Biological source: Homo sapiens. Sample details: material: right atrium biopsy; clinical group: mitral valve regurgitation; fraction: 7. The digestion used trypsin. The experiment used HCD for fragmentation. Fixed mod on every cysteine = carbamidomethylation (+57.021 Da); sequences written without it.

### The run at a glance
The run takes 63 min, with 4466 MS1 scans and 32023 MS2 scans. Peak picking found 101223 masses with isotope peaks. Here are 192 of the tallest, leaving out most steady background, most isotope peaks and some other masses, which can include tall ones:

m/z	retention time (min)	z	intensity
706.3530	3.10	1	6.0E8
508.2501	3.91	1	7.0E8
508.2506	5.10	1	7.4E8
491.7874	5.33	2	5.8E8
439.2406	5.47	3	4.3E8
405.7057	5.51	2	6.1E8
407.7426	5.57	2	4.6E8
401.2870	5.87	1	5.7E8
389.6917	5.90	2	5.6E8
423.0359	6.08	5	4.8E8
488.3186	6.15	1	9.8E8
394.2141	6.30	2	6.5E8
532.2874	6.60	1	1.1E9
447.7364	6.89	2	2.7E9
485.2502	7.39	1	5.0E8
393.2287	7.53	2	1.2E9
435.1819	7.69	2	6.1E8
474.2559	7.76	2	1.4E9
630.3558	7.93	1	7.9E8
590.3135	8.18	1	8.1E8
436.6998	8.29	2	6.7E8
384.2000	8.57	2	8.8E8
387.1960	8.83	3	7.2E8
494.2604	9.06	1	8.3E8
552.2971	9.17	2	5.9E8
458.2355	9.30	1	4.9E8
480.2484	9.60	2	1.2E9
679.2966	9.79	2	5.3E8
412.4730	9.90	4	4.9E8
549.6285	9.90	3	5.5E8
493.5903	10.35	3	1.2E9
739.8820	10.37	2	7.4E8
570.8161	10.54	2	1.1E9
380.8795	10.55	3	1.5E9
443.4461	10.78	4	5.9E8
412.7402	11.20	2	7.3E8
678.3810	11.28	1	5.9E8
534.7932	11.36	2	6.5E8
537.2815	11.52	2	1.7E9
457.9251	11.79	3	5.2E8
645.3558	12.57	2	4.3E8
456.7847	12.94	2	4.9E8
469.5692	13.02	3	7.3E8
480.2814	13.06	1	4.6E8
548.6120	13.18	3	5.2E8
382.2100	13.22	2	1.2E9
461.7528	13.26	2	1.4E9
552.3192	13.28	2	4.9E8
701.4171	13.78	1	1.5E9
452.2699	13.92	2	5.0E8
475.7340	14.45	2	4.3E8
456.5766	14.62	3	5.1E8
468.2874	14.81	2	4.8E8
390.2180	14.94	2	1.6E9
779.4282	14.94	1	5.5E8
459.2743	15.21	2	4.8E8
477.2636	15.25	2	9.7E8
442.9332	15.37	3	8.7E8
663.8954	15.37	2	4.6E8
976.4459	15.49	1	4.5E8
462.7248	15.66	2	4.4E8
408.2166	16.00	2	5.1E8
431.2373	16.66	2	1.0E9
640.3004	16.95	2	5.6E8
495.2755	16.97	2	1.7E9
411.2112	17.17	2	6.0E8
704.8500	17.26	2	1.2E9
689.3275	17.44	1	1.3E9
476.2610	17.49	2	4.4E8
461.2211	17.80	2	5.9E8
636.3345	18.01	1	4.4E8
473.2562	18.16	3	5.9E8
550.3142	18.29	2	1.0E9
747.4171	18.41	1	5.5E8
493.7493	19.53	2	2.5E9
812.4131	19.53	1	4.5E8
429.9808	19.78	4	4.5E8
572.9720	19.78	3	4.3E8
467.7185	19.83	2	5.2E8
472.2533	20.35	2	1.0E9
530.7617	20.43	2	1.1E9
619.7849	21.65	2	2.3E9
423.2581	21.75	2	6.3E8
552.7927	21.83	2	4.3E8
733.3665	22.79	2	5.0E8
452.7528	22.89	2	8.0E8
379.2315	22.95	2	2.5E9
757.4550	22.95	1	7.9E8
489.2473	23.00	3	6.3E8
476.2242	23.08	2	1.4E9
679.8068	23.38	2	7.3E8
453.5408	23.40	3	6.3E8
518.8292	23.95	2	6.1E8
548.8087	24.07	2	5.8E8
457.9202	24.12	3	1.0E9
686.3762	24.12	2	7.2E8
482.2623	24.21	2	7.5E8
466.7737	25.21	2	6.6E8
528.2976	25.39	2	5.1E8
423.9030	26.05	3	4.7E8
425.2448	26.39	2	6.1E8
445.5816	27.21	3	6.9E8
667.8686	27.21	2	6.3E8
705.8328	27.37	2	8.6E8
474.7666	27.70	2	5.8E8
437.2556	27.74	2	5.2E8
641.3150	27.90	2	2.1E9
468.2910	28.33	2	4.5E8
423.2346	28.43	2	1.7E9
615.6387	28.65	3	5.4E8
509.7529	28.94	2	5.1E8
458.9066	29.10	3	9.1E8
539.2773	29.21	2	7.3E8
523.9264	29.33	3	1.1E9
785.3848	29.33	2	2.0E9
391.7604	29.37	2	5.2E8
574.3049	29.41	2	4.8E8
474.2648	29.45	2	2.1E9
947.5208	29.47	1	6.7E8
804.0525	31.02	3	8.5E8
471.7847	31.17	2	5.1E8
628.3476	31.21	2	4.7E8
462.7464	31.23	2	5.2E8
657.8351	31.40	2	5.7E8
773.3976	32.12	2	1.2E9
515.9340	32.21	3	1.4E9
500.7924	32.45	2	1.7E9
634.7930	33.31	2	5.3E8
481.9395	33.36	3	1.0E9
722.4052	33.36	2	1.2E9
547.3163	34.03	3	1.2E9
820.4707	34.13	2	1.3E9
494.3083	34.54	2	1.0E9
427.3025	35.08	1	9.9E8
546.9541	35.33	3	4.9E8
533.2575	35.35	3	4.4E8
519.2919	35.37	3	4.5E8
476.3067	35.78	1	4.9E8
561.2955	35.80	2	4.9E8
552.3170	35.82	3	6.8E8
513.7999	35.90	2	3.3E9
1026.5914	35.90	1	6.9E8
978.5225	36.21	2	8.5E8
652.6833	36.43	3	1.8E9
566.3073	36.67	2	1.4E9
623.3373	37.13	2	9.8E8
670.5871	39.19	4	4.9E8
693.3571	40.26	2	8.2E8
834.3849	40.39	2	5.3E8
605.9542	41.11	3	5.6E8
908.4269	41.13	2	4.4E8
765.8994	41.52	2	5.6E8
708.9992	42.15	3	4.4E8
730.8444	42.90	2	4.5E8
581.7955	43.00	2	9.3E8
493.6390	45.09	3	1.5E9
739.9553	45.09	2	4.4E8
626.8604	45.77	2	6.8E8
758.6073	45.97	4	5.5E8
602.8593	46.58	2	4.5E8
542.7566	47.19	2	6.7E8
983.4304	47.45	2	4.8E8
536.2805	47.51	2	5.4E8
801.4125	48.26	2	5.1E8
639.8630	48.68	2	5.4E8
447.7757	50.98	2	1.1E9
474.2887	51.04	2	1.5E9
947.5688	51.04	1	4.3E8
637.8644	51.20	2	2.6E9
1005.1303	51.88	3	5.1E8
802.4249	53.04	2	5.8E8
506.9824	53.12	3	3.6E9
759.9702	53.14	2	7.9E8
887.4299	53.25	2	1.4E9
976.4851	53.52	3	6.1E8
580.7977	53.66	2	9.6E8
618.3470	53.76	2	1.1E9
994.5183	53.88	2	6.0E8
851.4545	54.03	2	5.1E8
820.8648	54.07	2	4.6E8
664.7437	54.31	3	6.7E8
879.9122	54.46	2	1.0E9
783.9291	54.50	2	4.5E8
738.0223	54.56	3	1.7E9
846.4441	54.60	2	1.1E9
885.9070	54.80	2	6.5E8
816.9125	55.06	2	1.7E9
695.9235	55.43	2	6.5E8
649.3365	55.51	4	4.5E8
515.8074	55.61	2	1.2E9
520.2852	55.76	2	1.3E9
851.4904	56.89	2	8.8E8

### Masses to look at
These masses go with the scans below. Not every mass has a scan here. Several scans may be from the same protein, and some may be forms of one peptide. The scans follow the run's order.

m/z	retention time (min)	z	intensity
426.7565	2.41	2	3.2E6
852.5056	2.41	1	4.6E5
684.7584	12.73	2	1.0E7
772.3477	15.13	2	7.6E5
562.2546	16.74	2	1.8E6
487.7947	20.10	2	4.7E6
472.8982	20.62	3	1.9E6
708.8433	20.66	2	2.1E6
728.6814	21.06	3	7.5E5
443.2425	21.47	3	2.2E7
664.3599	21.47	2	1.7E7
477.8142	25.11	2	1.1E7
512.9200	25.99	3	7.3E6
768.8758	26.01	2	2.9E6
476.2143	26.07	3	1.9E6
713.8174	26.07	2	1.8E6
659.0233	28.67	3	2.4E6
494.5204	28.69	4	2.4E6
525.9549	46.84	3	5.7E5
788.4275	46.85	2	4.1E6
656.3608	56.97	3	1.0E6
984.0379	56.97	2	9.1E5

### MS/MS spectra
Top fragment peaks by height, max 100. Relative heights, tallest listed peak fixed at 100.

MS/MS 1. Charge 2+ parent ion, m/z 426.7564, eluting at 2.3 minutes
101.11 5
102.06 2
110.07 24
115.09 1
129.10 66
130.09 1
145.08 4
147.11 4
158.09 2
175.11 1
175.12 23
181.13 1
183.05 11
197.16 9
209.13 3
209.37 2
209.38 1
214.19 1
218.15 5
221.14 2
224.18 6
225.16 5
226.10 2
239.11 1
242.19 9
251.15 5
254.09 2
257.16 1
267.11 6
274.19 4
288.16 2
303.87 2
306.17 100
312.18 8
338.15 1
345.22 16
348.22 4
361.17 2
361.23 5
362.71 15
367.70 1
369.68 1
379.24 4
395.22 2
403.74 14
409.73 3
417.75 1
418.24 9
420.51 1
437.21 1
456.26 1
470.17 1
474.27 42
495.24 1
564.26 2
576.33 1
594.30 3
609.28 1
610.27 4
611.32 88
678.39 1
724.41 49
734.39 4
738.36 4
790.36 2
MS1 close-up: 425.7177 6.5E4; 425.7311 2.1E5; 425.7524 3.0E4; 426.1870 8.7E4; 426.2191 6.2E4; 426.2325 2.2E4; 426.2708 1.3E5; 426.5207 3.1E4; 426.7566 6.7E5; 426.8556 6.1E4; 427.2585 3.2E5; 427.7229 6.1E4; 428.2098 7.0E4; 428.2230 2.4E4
Annotated peaks: 175.12: y1, 274.19: y2, 345.22: y3, 474.27: y4, 611.32: y5, 306.17: y5++, 724.41: y6, 362.71: y6++, 242.19: b2, 379.24: b3, 678.39: b6, 158.09: y1-NH3, 257.16: y2-NH3, 456.26: y4-H2O, 594.30: y5-NH3, 224.18: b2-H2O, 225.16: b2-NH3, 361.23: b3-H2O, 101.11: a1, 214.19: a2, 417.75: prec-H2O++, 418.24: prec-NH3++, 239.11: int(HE-CO), 251.15: int(LH), 267.11: int(HE), 338.15: int(HEA), 437.21: int(HEAV), 102.06: imm(E), 110.07: imm(H)
Top candidate: KLHEAVR [99%]

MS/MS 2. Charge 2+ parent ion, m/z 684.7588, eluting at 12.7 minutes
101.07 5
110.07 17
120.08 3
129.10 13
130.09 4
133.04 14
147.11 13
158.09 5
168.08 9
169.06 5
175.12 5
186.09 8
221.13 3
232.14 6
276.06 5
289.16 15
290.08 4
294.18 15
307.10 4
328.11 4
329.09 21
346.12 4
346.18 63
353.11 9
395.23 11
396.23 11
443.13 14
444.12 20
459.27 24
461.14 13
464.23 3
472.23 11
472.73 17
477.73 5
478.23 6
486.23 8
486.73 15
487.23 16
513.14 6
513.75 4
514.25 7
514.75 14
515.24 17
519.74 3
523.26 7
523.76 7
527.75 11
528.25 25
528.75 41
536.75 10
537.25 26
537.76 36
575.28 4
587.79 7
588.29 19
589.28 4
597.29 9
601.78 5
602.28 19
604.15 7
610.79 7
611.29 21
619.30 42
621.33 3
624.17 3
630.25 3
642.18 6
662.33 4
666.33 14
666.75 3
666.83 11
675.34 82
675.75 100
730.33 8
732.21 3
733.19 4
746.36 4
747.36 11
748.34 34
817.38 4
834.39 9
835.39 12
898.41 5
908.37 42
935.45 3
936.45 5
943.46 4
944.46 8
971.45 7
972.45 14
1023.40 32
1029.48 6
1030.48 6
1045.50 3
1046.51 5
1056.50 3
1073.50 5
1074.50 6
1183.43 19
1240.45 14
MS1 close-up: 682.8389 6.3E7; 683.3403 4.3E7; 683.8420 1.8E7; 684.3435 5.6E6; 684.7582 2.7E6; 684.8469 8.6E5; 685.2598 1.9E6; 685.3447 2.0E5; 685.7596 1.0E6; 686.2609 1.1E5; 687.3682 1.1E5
Annotated peaks: 175.12: y1, 232.14: y2, 289.16: y3, 346.18: y4, 459.27: y5, 619.30: y6, 748.34: y7, 908.37: y8, 1023.40: y9, 1183.43: y10, 1240.45: y11, 186.09: b2, 346.12: b3, 461.14: b4, 730.33: y7-H2O, 168.08: b2-H2O, 169.06: b2-NH3, 328.11: b3-H2O, 329.09: b3-NH3, 443.13: b4-H2O, 444.12: b4-NH3, 604.15: b5-NH3, 732.21: b6-H2O, 733.19: b6-NH3, 101.07: a1, 158.09: a2, 675.75: prec-H2O++, 276.06: int(CD), 290.08: int(CE), 133.04: imm(C(cam))
Top candidate: QGCDCECLGGGR [99%]

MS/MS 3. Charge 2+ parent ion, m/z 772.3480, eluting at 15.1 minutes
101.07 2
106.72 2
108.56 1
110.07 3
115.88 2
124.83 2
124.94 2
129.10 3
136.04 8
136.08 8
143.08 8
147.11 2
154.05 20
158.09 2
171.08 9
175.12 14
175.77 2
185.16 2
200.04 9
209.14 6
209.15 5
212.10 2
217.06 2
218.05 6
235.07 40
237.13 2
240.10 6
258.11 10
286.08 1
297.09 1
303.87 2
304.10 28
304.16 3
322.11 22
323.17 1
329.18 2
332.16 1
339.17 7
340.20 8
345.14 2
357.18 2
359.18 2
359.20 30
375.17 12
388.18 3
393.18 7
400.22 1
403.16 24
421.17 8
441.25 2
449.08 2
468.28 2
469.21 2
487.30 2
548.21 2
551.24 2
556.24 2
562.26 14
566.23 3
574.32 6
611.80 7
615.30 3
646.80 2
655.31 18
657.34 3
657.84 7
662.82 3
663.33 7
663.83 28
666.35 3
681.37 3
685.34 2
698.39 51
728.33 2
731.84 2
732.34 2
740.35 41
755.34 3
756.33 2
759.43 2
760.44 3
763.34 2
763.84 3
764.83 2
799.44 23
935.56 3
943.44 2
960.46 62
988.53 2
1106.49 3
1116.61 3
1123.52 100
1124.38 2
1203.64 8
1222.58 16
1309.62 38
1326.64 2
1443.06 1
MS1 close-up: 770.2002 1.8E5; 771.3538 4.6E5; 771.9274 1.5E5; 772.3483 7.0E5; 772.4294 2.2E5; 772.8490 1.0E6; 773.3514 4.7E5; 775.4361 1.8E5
Annotated peaks: no ion series assigned
Top candidate: no confident match

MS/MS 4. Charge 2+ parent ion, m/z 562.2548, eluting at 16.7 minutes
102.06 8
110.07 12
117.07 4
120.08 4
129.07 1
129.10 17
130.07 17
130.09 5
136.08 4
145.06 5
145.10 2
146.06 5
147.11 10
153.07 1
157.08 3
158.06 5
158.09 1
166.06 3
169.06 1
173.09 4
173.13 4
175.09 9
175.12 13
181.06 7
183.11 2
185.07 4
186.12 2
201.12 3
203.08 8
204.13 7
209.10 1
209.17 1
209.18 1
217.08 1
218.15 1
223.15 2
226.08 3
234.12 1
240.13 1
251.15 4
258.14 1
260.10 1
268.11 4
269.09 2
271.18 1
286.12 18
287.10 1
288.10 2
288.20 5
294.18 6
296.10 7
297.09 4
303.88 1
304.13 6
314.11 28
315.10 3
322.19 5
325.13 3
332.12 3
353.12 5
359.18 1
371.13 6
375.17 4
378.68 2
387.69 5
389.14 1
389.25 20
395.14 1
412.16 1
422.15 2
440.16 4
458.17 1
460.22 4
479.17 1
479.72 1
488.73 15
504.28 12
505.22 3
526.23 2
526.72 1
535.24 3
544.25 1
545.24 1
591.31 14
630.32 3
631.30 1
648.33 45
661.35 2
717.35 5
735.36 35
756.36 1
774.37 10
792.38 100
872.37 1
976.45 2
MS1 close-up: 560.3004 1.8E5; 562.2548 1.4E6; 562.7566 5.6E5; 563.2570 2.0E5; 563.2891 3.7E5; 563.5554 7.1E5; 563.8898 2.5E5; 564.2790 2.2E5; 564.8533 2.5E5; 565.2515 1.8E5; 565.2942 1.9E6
Annotated peaks: 175.12: y1, 288.20: y2, 389.25: y3, 504.28: y4, 591.31: y5, 648.33: y6, 735.36: y7, 792.38: y8, 332.12: b2, 389.14: b3, 158.09: y1-NH3, 271.18: y2-NH3, 630.32: y6-H2O, 631.30: y6-NH3, 717.35: y7-H2O, 359.18: y7-H2O++, 774.37: y8-H2O, 387.69: y8-H2O++, 976.45: y9-H2O, 488.73: y9-H2O++, 314.11: b2-H2O, 371.13: b3-H2O, 458.17: b4-H2O, 102.06: a1, 304.13: a2, 117.07: int(GS-CO), 145.06: int(GS), 217.08: int(DT), 260.10: int(W(ox)G)
Top candidate: EW(ox)GSGSDTLR [75%] / something else [25%]

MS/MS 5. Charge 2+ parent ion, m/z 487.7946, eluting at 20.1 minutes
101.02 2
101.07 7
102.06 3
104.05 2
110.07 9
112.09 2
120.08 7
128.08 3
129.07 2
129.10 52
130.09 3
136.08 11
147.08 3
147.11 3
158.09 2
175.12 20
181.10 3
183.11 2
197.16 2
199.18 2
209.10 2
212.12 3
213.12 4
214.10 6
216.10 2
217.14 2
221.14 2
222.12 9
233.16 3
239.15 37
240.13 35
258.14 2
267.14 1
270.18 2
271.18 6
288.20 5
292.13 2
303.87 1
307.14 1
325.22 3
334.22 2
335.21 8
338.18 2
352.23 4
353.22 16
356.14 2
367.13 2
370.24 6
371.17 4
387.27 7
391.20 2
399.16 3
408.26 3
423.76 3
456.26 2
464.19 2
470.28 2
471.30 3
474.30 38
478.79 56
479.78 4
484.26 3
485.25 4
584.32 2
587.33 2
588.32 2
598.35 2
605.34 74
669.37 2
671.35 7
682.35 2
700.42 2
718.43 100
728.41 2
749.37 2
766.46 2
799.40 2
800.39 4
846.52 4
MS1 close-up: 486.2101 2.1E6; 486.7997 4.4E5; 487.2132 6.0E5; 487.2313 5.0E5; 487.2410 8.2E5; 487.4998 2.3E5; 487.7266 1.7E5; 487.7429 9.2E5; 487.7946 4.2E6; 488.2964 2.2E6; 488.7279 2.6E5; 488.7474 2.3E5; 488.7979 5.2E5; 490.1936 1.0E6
Annotated peaks: 175.12: y1, 288.20: y2, 387.27: y3, 474.30: y4, 605.34: y5, 718.43: y6, 846.52: y7, 423.76: y7++, 370.24: b3, 588.32: b5, 158.09: y1-NH3, 271.18: y2-NH3, 587.33: y5-H2O, 700.42: y6-H2O, 239.15: b2-H2O, 240.13: b2-NH3, 352.23: b3-H2O, 353.22: b3-NH3, 484.26: b4-NH3, 669.37: b6-H2O, 101.07: a1, 478.79: prec-H2O++, 104.05: imm(M), 112.09: imm(R-NH3)
Top candidate: QKIMSVIR [99%]

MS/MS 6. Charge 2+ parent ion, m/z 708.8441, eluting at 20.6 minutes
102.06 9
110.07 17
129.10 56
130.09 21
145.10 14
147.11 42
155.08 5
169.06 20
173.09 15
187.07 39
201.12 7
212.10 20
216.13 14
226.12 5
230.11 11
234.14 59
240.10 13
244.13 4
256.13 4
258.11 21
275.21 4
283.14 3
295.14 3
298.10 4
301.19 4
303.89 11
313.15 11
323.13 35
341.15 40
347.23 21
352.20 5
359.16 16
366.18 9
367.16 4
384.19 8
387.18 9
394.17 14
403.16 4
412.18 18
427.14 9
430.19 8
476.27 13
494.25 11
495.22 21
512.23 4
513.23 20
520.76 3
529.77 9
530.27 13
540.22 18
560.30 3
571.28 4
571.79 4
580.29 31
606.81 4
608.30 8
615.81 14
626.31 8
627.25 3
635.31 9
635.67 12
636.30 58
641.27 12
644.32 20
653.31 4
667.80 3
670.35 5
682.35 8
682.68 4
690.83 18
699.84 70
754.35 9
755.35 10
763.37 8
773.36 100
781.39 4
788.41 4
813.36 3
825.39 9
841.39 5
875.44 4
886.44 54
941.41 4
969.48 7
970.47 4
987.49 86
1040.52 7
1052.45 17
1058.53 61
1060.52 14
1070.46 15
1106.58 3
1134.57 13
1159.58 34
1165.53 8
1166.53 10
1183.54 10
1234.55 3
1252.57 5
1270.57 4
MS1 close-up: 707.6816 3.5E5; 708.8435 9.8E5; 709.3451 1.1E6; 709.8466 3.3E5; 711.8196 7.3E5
Annotated peaks: 147.11: y1, 234.14: y2, 347.23: y3, 476.27: y4, 636.30: y5, 773.36: y6, 387.18: y6++, 886.44: y7, 987.49: y8, 494.25: y8++, 1058.53: y9, 529.77: y9++, 1159.58: y10, 580.29: y10++, 615.81: y11++, 187.07: b2, 258.11: b3, 359.16: b4, 430.19: b5, 644.32: b7, 781.39: b8, 941.41: b9, 1070.46: b10, 1183.54: b11, 1270.57: b12, 129.10: y1-H2O, 130.09: y1-NH3, 216.13: y2-H2O, 755.35: y6-H2O, 969.48: y8-H2O, 970.47: y8-NH3, 1040.52: y9-H2O, 520.76: y9-H2O++, 571.28: y10-H2O++, 606.81: y11-H2O++, 635.31: y12-H2O++, 169.06: b2-H2O, 240.10: b3-H2O, 341.15: b4-H2O, 412.18: b5-H2O, 513.23: b6-H2O, 626.31: b7-H2O, 763.37: b8-H2O, 1052.45: b10-H2O, 1165.53: b11-H2O, 1252.57: b12-H2O, 102.06: a1, 230.11: a3, 699.84: prec-H2O++, 145.10: int(AT-CO), 155.08: int(AT-H2O), 173.09: int(AT), 201.12: int(LS), 226.12: int(ATA-H2O), 244.13: int(ATA), 298.10: int(HC), 352.20: int(TLH), 403.16: int(CEL), 427.14: int(HCE), 512.23: int(TLHC), 540.22: int(LHCE), 110.07: imm(H), 571.79: y10-H2O++ iso1, 1166.53: b11-H2O iso1
Top candidate: EGATATLHCELSK [99%]

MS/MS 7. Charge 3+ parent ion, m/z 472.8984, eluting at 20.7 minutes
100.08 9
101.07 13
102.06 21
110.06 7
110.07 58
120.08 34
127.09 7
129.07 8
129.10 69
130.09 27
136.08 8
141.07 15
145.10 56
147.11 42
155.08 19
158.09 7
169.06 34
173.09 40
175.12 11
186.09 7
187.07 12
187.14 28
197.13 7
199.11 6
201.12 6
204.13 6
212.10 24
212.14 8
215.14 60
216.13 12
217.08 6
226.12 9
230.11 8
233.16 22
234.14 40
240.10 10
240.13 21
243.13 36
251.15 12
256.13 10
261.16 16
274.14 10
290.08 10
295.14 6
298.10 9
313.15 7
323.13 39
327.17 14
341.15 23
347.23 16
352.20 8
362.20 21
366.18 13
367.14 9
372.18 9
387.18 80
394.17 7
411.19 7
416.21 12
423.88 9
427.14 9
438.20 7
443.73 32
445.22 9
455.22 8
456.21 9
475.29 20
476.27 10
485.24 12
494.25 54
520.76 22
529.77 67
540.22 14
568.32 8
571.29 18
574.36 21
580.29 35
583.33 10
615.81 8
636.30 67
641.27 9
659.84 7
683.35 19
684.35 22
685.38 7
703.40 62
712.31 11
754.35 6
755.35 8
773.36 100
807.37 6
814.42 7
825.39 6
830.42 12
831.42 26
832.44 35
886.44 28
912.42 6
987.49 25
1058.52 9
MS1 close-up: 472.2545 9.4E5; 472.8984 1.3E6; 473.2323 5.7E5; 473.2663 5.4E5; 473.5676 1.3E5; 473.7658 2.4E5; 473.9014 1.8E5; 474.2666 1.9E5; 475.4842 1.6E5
The same neutral mass as scan 6, in a different charge state and at about the same time. Shared peaks include scan 6's y6++, y7, y8, y8++, y9, y9++, y10++ and y11++.
Annotated peaks: 147.11: y1, 234.14: y2, 347.23: y3, 476.27: y4, 636.30: y5, 773.36: y6, 387.18: y6++, 886.44: y7, 443.73: y7++, 987.49: y8, 494.25: y8++, 1058.52: y9, 529.77: y9++, 580.29: y10++, 615.81: y11++, 187.07: b2, 129.10: y1-H2O, 130.09: y1-NH3, 216.13: y2-H2O, 755.35: y6-H2O, 485.24: y8-H2O++, 520.76: y9-H2O++, 571.29: y10-H2O++, 169.06: b2-H2O, 240.10: b3-H2O, 341.15: b4-H2O, 102.06: a1, 230.11: a3, 101.07: int(GA-CO), 129.07: int(GA), 145.10: int(AT-CO), 155.08: int(AT-H2O), 173.09: int(AT), 187.14: int(TL-CO), 197.13: int(TL-H2O), 201.12: int(LS), 215.14: int(TL), 251.15: int(LH), 256.13: int(TAT-H2O), 274.14: int(TAT), 290.08: int(CE), 298.10: int(HC), 352.20: int(TLH), 427.14: int(HCE), 540.22: int(LHCE), 110.07: imm(H)
Top candidate: EGATATLHCELSK [99%]
Further peaks fit a co-eluting peptide: LEEVLTNK [z=2] - 243.13: b2, 261.16: y2, 362.20: y3, 372.18: b3, 475.29: y4, 574.36: y5, 703.40: y6, 832.44: y7

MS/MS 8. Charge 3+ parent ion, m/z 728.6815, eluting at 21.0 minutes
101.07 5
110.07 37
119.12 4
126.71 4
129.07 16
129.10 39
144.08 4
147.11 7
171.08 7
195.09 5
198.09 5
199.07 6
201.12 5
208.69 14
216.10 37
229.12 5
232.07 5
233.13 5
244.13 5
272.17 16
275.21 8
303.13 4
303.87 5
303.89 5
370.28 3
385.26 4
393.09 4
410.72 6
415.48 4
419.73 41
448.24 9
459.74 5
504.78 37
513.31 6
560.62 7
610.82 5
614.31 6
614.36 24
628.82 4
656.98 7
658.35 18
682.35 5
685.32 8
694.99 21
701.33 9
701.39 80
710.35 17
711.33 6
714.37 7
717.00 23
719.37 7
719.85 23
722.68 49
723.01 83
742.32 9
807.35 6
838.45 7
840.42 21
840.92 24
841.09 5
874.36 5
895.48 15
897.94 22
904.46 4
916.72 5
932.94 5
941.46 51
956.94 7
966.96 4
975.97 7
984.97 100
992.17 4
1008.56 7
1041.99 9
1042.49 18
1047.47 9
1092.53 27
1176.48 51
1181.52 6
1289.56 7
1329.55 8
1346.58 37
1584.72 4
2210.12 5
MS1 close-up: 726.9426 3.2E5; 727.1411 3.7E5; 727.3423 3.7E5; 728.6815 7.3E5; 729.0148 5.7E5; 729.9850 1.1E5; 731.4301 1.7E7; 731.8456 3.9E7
Annotated peaks: 272.17: y2, 385.26: y3, 513.31: y4, 614.36: y5, 701.39: y6, 838.45: y7, 419.73: y7++, 895.48: y8, 448.24: y8++, 1008.56: y9, 504.78: y9++, 610.82: y11++, 840.42: y15++, 897.94: y16++, 941.46: y17++, 984.97: y18++, 656.98: y18+++, 1041.99: y19++, 694.99: y19+++, 216.10: b2, 303.13: b3, 1176.48: b11, 1289.56: b12, 1346.58: b13, 742.32: b14++, 956.94: b18++, 410.72: y7-H2O++, 932.94: y17-NH3++, 975.97: y18-H2O++, 198.09: b2-H2O, 199.07: b2-NH3, 1329.55: b13-NH3, 722.68: prec-H2O+++, 723.01: prec-NH3+++, 195.09: int(GH), 201.12: int(DL-CO), 229.12: int(DL), 101.07: imm(Q), 110.07: imm(H), 840.92: y15++ iso1, 1042.49: y19++ iso1
Top candidate: TNSSDSERSPDLGHSTQIPR [99%]

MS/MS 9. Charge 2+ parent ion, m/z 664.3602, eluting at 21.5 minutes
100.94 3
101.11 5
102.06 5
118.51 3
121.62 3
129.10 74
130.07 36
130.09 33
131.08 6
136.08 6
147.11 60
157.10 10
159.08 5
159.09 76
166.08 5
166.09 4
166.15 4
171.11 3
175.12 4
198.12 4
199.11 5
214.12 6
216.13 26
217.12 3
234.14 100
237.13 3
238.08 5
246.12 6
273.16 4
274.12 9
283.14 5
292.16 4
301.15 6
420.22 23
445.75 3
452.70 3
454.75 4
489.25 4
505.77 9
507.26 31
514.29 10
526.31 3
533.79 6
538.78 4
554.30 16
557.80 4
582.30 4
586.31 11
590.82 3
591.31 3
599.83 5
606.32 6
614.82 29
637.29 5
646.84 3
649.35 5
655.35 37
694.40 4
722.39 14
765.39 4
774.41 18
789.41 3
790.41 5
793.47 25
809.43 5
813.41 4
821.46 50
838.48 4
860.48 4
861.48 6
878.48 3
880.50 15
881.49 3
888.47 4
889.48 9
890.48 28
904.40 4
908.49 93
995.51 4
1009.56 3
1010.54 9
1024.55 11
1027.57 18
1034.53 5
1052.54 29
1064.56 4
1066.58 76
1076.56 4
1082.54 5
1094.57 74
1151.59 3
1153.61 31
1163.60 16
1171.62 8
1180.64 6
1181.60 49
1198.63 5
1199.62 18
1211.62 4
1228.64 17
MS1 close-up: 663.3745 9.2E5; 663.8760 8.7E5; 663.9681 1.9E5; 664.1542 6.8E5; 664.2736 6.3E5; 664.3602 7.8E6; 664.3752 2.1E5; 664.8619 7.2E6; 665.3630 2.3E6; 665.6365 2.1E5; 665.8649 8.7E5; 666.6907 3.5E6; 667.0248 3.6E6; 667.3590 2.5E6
Annotated peaks: 147.11: y1, 234.14: y2, 420.22: y3, 507.26: y4, 606.32: y5, 774.41: y7, 1027.57: y9, 514.29: y9++, 557.80: y10++, 1171.62: y11, 586.31: y11++, 1228.64: y12, 614.82: y12++, 157.10: b2, 214.12: b3, 301.15: b4, 554.30: b6, 722.39: b8, 821.46: b9, 908.49: b10, 454.75: b10++, 1094.57: b11, 1181.60: b12, 591.31: b12++, 130.09: y1-NH3, 216.13: y2-H2O, 217.12: y2-NH3, 489.25: y4-H2O, 1009.56: y9-H2O, 1010.54: y9-NH3, 505.77: y9-NH3++, 1153.61: y11-H2O, 1211.62: y12-NH3, 283.14: b4-H2O, 890.48: b10-H2O, 445.75: b10-H2O++, 1076.56: b11-H2O, 538.78: b11-H2O++, 1163.60: b12-H2O, 582.30: b12-H2O++, 129.10: a2, 273.16: a4, 526.31: a6, 694.40: a8, 793.47: a9, 880.50: a10, 1066.58: a11, 655.35: prec-H2O++, 171.11: int(AV), 246.12: int(SW-CO), 274.12: int(SW), 101.11: imm(K), 159.09: imm(W)
Top candidate: VGGSPRPAVSWSK [99%]

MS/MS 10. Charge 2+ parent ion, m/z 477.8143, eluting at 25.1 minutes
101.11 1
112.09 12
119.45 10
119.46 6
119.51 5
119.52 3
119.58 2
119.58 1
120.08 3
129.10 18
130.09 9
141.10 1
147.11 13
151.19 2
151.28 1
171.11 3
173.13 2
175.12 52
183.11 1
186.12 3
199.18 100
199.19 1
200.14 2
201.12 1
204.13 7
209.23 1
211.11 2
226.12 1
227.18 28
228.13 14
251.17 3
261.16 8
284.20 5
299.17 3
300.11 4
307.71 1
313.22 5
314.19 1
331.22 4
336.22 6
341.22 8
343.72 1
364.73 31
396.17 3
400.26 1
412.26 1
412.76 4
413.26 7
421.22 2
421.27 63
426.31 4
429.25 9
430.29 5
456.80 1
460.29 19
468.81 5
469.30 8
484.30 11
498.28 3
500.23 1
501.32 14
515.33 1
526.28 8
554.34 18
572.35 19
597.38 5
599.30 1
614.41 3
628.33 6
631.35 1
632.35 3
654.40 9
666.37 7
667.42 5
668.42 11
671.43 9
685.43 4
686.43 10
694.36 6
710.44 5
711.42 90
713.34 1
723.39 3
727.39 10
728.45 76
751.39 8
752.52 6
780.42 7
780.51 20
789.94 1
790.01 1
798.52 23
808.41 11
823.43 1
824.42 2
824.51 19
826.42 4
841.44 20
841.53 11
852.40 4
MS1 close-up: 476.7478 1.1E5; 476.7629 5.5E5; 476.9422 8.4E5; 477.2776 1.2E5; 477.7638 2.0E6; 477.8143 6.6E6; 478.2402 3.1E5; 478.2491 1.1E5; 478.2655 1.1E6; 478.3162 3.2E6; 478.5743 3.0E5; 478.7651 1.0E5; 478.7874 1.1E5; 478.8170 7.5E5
Annotated peaks: 175.12: y1, 331.22: y2, 430.29: y3, 501.32: y4, 251.17: y4++, 614.41: y5, 307.71: y5++, 671.43: y6, 336.22: y6++, 728.45: y7, 364.73: y7++, 841.53: y8, 421.27: y8++, 227.18: b2, 284.20: b3, 341.22: b4, 780.51: b8, 314.19: y2-NH3, 413.26: y3-NH3, 484.30: y4-NH3, 597.38: y5-NH3, 654.40: y6-NH3, 711.42: y7-NH3, 824.51: y8-NH3, 412.76: y8-NH3++, 199.18: a2, 313.22: a4, 752.52: a8, 468.81: prec-H2O++, 469.30: prec-NH3++, 171.11: int(LG), 228.13: int(LGG), 299.17: int(GGLA), 112.09: imm(R-NH3)
Top candidate: LLGGLAVRR [99%]

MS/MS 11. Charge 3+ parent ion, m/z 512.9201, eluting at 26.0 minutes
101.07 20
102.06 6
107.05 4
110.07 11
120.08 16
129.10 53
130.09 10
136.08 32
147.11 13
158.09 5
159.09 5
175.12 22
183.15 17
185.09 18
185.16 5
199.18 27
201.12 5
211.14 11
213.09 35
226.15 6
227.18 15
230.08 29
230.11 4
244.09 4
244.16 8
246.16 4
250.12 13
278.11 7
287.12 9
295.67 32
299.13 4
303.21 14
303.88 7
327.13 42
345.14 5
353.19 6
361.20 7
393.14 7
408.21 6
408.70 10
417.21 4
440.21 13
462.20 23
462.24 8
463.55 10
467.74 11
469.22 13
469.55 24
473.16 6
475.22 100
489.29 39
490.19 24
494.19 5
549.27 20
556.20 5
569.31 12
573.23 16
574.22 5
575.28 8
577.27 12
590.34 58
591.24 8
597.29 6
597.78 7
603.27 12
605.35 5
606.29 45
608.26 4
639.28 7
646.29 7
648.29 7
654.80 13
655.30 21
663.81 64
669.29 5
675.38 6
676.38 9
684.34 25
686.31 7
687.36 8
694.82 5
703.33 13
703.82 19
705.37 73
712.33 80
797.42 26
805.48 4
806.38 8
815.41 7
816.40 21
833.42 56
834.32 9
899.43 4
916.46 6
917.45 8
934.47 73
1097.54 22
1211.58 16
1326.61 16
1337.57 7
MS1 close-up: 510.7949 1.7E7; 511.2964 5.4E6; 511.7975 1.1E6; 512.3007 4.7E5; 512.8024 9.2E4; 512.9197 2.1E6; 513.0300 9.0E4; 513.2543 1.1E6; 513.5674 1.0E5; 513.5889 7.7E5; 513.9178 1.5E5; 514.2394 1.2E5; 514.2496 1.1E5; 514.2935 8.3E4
Annotated peaks: 147.11: y1, 303.21: y2, 489.29: y3, 590.34: y4, 295.67: y4++, 705.37: y5, 353.19: y5++, 833.42: y6, 417.21: y6++, 934.47: y7, 467.74: y7++, 1097.54: y8, 549.27: y8++, 1211.58: y9, 606.29: y9++, 1326.61: y10, 663.81: y10++, 712.33: y11++, 475.22: y11+++, 211.14: b2, 440.21: b4, 603.27: b5, 129.10: y1-H2O, 130.09: y1-NH3, 815.41: y6-H2O, 816.40: y6-NH3, 408.21: y6-H2O++, 408.70: y6-NH3++, 916.46: y7-H2O, 917.45: y7-NH3, 597.29: y9-H2O++, 597.78: y9-NH3++, 654.80: y10-H2O++, 655.30: y10-NH3++, 703.33: y11-H2O++, 703.82: y11-NH3++, 686.31: b6-H2O, 183.15: a2, 575.28: a5, 185.09: int(PD-CO), 213.09: int(PD), 230.08: int(DN), 230.11: int(TQ), 244.09: int(QD), 250.12: int(NY-CO), 278.11: int(NY), 327.13: int(PDN), 345.14: int(TQD), 393.14: int(DNY), 490.19: int(PDNY), 494.19: int(DNYT), 591.24: int(PDNYT), 101.07: imm(Q), 136.08: imm(Y), 159.09: imm(W)
Top candidate: LPDNYTQDTWRK [99%]

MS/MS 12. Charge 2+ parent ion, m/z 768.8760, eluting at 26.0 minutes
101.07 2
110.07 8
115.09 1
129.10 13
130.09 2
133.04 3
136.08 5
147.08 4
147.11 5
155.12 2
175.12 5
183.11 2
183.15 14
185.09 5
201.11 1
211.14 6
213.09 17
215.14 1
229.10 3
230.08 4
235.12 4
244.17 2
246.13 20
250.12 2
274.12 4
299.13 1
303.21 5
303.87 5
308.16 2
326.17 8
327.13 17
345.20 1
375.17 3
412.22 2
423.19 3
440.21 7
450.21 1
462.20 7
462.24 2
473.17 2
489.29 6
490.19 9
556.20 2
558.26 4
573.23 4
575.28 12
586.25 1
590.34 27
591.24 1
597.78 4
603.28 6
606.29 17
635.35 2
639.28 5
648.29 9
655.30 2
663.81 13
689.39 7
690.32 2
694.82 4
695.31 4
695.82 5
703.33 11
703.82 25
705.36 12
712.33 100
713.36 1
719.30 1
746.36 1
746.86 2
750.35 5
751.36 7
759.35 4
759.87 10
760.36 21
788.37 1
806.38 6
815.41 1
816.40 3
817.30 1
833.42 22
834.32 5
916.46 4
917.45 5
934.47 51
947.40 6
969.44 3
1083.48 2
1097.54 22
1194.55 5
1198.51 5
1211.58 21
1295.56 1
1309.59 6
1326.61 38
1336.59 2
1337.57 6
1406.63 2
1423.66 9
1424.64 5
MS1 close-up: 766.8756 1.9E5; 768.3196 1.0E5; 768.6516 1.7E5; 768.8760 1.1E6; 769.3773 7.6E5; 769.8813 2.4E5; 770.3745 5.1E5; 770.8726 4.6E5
The same neutral mass as scan 11, at another charge and at about the same time. Recurring here: that scan's y6, y7, y8, y9, y9++, y10, y10++ and y11++.
Annotated peaks: 147.11: y1, 303.21: y2, 489.29: y3, 590.34: y4, 705.36: y5, 833.42: y6, 934.47: y7, 1097.54: y8, 1211.58: y9, 606.29: y9++, 1326.61: y10, 663.81: y10++, 1423.66: y11, 712.33: y11++, 211.14: b2, 326.17: b3, 440.21: b4, 603.28: b5, 947.40: b8, 695.82: b11++, 129.10: y1-H2O, 130.09: y1-NH3, 815.41: y6-H2O, 816.40: y6-NH3, 916.46: y7-H2O, 917.45: y7-NH3, 1194.55: y9-NH3, 597.78: y9-NH3++, 655.30: y10-NH3++, 1406.63: y11-NH3, 703.33: y11-H2O++, 703.82: y11-NH3++, 308.16: b3-H2O, 423.19: b4-NH3, 586.25: b5-NH3, 183.15: a2, 412.22: a4, 575.28: a5, 759.87: prec-H2O++, 760.36: prec-NH3++, 185.09: int(PD-CO), 213.09: int(PD), 230.08: int(DN), 327.13: int(PDN), 490.19: int(PDNY), 591.24: int(PDNYT), 719.30: int(PDNYTQ), 101.07: imm(Q), 136.08: imm(Y)
Top candidate: LPDNYTQDTWRK [99%]

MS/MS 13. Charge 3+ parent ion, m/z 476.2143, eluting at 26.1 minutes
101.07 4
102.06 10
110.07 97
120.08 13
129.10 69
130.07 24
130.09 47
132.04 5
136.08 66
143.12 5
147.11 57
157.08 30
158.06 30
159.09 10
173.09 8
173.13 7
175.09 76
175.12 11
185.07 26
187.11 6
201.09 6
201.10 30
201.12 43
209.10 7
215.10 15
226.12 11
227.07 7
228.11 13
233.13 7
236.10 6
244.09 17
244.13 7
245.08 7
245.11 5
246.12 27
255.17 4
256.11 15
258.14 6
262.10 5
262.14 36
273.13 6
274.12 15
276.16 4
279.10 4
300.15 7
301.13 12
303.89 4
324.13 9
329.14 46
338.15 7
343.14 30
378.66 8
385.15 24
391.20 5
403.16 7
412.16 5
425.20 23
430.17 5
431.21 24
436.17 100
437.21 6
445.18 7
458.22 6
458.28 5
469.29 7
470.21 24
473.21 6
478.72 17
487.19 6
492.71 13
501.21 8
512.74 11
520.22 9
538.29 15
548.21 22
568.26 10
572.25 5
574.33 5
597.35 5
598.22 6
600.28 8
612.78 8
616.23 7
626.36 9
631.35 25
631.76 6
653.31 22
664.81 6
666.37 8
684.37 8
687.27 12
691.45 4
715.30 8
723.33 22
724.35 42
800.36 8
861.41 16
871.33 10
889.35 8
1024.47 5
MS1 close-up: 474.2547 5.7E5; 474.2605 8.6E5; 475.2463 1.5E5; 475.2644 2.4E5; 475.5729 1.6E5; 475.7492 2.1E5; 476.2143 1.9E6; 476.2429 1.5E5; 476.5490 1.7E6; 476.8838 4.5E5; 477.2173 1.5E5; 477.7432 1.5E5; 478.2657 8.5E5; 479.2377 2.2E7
Annotated peaks: 147.11: y1, 262.14: y2, 425.20: y3, 538.29: y4, 653.31: y5, 724.35: y6, 861.41: y7, 431.21: y7++, 1024.47: y8, 512.74: y8++, 612.78: y10++, 274.12: b2, 403.16: b3, 889.35: b7, 445.18: b7++, 129.10: y1-H2O, 130.09: y1-NH3, 244.13: y2-H2O, 245.11: y2-NH3, 568.26: y9-H2O++, 256.11: b2-H2O, 385.15: b3-H2O, 548.21: b4-H2O, 343.14: b5-H2O++, 378.66: b6-H2O++, 871.33: b7-H2O, 436.17: b7-H2O++, 492.71: b8-H2O++, 631.76: b10-H2O++, 175.09: a1, 246.12: a2, 470.21: prec-H2O+++, 173.09: int(AE-CO), 201.09: int(AE), 209.10: int(HA), 273.13: int(YH-CO), 279.10: int(YD), 300.15: int(ADI), 301.13: int(YH), 324.13: int(HAD), 412.16: int(EYH-H2O), 430.17: int(EYH), 437.21: int(HADI), 487.19: int(YHAD), 501.21: int(AEYH), 102.06: imm(E), 110.07: imm(H), 136.08: imm(Y), 159.09: imm(W)
Top candidate: W(ox)AEYHADIYDK [90%]

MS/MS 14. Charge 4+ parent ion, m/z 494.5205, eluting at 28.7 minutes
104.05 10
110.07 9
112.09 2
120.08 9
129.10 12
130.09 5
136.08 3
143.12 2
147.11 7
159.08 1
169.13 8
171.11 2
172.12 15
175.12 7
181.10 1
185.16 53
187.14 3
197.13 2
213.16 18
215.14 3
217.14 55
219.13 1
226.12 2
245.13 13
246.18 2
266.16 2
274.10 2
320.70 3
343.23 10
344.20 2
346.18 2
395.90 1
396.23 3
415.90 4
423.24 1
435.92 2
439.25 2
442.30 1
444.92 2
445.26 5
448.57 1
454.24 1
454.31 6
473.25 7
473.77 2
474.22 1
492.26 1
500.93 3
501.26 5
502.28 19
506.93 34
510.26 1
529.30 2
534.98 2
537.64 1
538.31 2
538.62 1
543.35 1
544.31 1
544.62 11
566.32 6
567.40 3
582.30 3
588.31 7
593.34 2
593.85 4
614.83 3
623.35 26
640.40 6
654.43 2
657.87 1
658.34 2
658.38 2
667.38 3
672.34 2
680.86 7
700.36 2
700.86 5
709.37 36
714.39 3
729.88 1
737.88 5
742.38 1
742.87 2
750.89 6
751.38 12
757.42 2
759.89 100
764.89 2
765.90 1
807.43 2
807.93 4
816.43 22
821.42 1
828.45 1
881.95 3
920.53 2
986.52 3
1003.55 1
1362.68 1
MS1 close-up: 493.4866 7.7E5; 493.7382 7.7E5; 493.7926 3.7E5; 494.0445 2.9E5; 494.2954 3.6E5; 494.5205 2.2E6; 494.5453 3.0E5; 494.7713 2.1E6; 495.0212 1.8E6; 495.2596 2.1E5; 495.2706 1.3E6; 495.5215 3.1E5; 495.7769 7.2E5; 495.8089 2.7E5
Annotated peaks: 175.12: y1, 423.24: y7++, 473.77: y8++, 1003.55: y9, 502.28: y9++, 566.32: y10++, 623.35: y11++, 415.90: y11+++, 680.86: y12++, 454.24: y12+++, 709.37: y13++, 473.25: y13+++, 759.89: y14++, 506.93: y14+++, 816.43: y15++, 544.62: y15+++, 881.95: y16++, 588.31: y16+++, 213.16: b2, 344.20: b3, 474.22: y3-NH3, 658.34: y5-NH3, 757.42: y6-NH3, 828.45: y7-NH3, 986.52: y9-NH3, 614.83: y11-NH3++, 672.34: y12-NH3++, 700.36: y13-H2O++, 700.86: y13-NH3++, 750.89: y14-H2O++, 751.38: y14-NH3++, 807.43: y15-H2O++, 807.93: y15-NH3++, 185.16: a2, 143.12: int(AV-CO), 159.08: int(TG), 171.11: int(AV), 187.14: int(IT-CO), 197.13: int(IT-H2O), 215.14: int(IT), 217.14: int(IM-CO), 245.13: int(IM), 274.10: int(TGD), 346.18: int(MIT), 501.26: int(AICR), 104.05: imm(M), 112.09: imm(R-NH3)
Top candidate: VIMITGDNKGTAVAICRR [99%]

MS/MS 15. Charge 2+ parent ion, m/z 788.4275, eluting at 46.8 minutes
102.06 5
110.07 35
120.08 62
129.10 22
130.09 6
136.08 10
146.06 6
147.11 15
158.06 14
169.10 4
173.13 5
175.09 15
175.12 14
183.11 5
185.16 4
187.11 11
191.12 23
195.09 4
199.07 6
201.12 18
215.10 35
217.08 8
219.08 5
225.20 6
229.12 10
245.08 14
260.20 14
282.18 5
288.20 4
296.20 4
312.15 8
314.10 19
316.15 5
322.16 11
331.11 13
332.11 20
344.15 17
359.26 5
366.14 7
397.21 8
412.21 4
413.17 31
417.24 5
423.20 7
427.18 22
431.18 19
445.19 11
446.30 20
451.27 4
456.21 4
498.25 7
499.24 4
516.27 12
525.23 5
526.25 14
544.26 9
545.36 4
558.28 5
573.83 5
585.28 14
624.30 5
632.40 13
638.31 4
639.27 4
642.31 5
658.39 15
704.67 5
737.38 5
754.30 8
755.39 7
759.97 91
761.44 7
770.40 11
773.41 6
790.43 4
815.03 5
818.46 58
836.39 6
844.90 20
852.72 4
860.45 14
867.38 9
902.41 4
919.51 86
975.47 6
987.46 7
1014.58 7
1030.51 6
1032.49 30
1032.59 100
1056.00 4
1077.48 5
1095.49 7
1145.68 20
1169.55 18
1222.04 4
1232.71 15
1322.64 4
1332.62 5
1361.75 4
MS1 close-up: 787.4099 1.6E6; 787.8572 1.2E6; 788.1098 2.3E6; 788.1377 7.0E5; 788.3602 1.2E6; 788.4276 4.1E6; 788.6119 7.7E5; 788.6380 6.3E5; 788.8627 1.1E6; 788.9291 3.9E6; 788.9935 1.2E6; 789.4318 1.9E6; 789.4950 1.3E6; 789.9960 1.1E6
Annotated peaks: 147.11: y1, 260.20: y2, 359.26: y3, 446.30: y4, 545.36: y5, 632.40: y6, 761.44: y7, 818.46: y8, 919.51: y9, 1032.59: y10, 1145.68: y11, 1232.71: y12, 1361.75: y13, 215.10: b2, 344.15: b3, 431.18: b4, 544.26: b5, 129.10: y1-H2O, 130.09: y1-NH3, 1014.58: y10-H2O, 413.17: b4-H2O, 526.25: b5-H2O, 187.11: a2, 316.15: a3, 516.27: a5, 314.10: int(DQ(deam)S-H2O), 332.11: int(DQ(deam)S), 445.19: int(DQ(deam)SI), 102.06: imm(E)
Top candidate: VDQ(deam)SILTGESVSVIK [99%]

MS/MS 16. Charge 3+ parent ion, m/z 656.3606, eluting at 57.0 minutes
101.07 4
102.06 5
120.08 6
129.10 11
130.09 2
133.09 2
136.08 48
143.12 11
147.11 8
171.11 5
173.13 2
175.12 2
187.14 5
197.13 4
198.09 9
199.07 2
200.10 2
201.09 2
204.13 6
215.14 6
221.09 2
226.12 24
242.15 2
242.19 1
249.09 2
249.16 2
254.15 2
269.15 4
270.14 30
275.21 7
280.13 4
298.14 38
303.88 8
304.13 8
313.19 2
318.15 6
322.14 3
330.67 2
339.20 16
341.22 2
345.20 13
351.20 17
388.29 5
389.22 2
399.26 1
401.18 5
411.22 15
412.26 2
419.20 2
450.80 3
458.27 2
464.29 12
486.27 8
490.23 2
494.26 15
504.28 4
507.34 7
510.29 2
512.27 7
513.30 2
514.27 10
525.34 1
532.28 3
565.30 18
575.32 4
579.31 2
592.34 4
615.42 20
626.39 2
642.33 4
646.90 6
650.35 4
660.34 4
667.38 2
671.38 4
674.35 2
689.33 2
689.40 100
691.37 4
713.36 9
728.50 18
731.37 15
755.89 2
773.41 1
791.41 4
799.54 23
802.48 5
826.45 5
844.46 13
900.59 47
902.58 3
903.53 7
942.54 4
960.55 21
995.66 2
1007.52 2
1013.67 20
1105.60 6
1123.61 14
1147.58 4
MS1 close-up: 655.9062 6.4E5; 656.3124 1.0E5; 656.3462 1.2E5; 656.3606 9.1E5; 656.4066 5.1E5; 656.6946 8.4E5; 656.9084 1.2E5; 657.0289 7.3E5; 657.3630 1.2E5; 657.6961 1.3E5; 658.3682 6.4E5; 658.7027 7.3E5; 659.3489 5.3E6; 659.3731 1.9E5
Annotated peaks: 147.11: y1, 204.13: y2, 351.20: y3, 464.29: y4, 592.34: y5, 689.40: y6, 345.20: y6++, 802.48: y7, 903.53: y8, 960.55: y9, 1123.61: y10, 171.11: b2, 318.15: b3, 419.20: b4, 532.28: b5, 660.34: b6, 731.37: b7, 844.46: b8, 1007.52: b9, 129.10: y1-H2O, 130.09: y1-NH3, 575.32: y5-NH3, 942.54: y9-H2O, 1105.60: y10-H2O, 254.15: b3-CH4SO, 401.18: b4-H2O, 514.27: b5-H2O, 642.33: b6-H2O, 667.38: b7-CH4SO, 713.36: b7-H2O, 826.45: b8-H2O, 1147.58: b11-H2O, 143.12: a2, 504.28: a5, 650.35: prec-H2O+++, 187.14: int(TL-CO), 197.13: int(TL-H2O), 200.10: int(QA), 215.14: int(TL), 221.09: int(YG), 226.12: int(PQ), 242.15: int(LQ), 249.09: int(M(ox)T), 304.13: int(YGT-H2O), 313.19: int(LQA), 322.14: int(YGT), 339.20: int(IPQ), 389.22: int(QIF), 486.27: int(PQIF), 490.23: int(M(ox)TLQ), 101.07: imm(Q), 120.08: imm(F), 136.08: imm(Y)
Top candidate: GLM(ox)TLQALYGTIPQIFGK [99%]

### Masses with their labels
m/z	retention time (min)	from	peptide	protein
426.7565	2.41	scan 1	KLHEAVR	CUL4A
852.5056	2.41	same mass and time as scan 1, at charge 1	KLHEAVR	CUL4A
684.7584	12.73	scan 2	QGCDCECLGGGR	PHPT1
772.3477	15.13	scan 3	not assigned	-
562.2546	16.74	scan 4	EW(ox)GSGSDTLR (uncertain)	ATP2A2, if the peptide is right
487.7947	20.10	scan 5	QKIMSVIR	ATP2A2
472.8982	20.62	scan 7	EGATATLHCELSK	a variant or close relative of OBSCN
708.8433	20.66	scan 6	EGATATLHCELSK	a variant or close relative of OBSCN
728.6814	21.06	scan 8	TNSSDSERSPDLGHSTQIPR	PACS1
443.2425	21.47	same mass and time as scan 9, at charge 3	VGGSPRPAVSWSK	OBSCN
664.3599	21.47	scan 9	VGGSPRPAVSWSK	OBSCN
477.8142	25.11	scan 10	LLGGLAVRR	RPS3
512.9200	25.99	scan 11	LPDNYTQDTWRK	CUL4A
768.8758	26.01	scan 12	LPDNYTQDTWRK	CUL4A
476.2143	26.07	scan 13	W(ox)AEYHADIYDK	PHPT1
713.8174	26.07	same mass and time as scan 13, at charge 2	W(ox)AEYHADIYDK	PHPT1
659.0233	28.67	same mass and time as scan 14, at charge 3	VIMITGDNKGTAVAICRR	ATP2A2
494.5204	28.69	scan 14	VIMITGDNKGTAVAICRR	ATP2A2
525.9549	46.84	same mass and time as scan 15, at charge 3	VDQ(deam)SILTGESVSVIK	ATP2A2 (or a close relative)
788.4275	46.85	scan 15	VDQ(deam)SILTGESVSVIK	ATP2A2 (or a close relative)
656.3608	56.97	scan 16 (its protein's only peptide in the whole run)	GLM(ox)TLQALYGTIPQIFGK	VPS33A (rests on one peptide)
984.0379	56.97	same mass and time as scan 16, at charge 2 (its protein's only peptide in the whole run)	GLM(ox)TLQALYGTIPQIFGK	VPS33A (rests on one peptide)

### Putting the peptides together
- Scans 1, 11 and 12: 2 peptides of Cullin-4A (CUL4A, Q13619). These scans cover residues 54-71 of its 759 residues.
- Scans 2 and 13: 2 peptides of 14 kDa phosphohistidine phosphatase (PHPT1, Q9NRX4). These scans cover residues 49-59 and 67-78 of its 125 residues.
- Scans 5, 14 and 15: 3 peptides of Sarcoplasmic/endoplasmic reticulum calcium ATPase 2 (ATP2A2, P16615). These scans cover residues 175-189, 542-549 and 620-637 of its 1042 residues. 1 of the peptides could also come from a close relative. Scan 4 may belong here too.
- Scans 6, 7 and 9: 2 peptides of Obscurin (OBSCN, Q5VST9) or of its close relatives.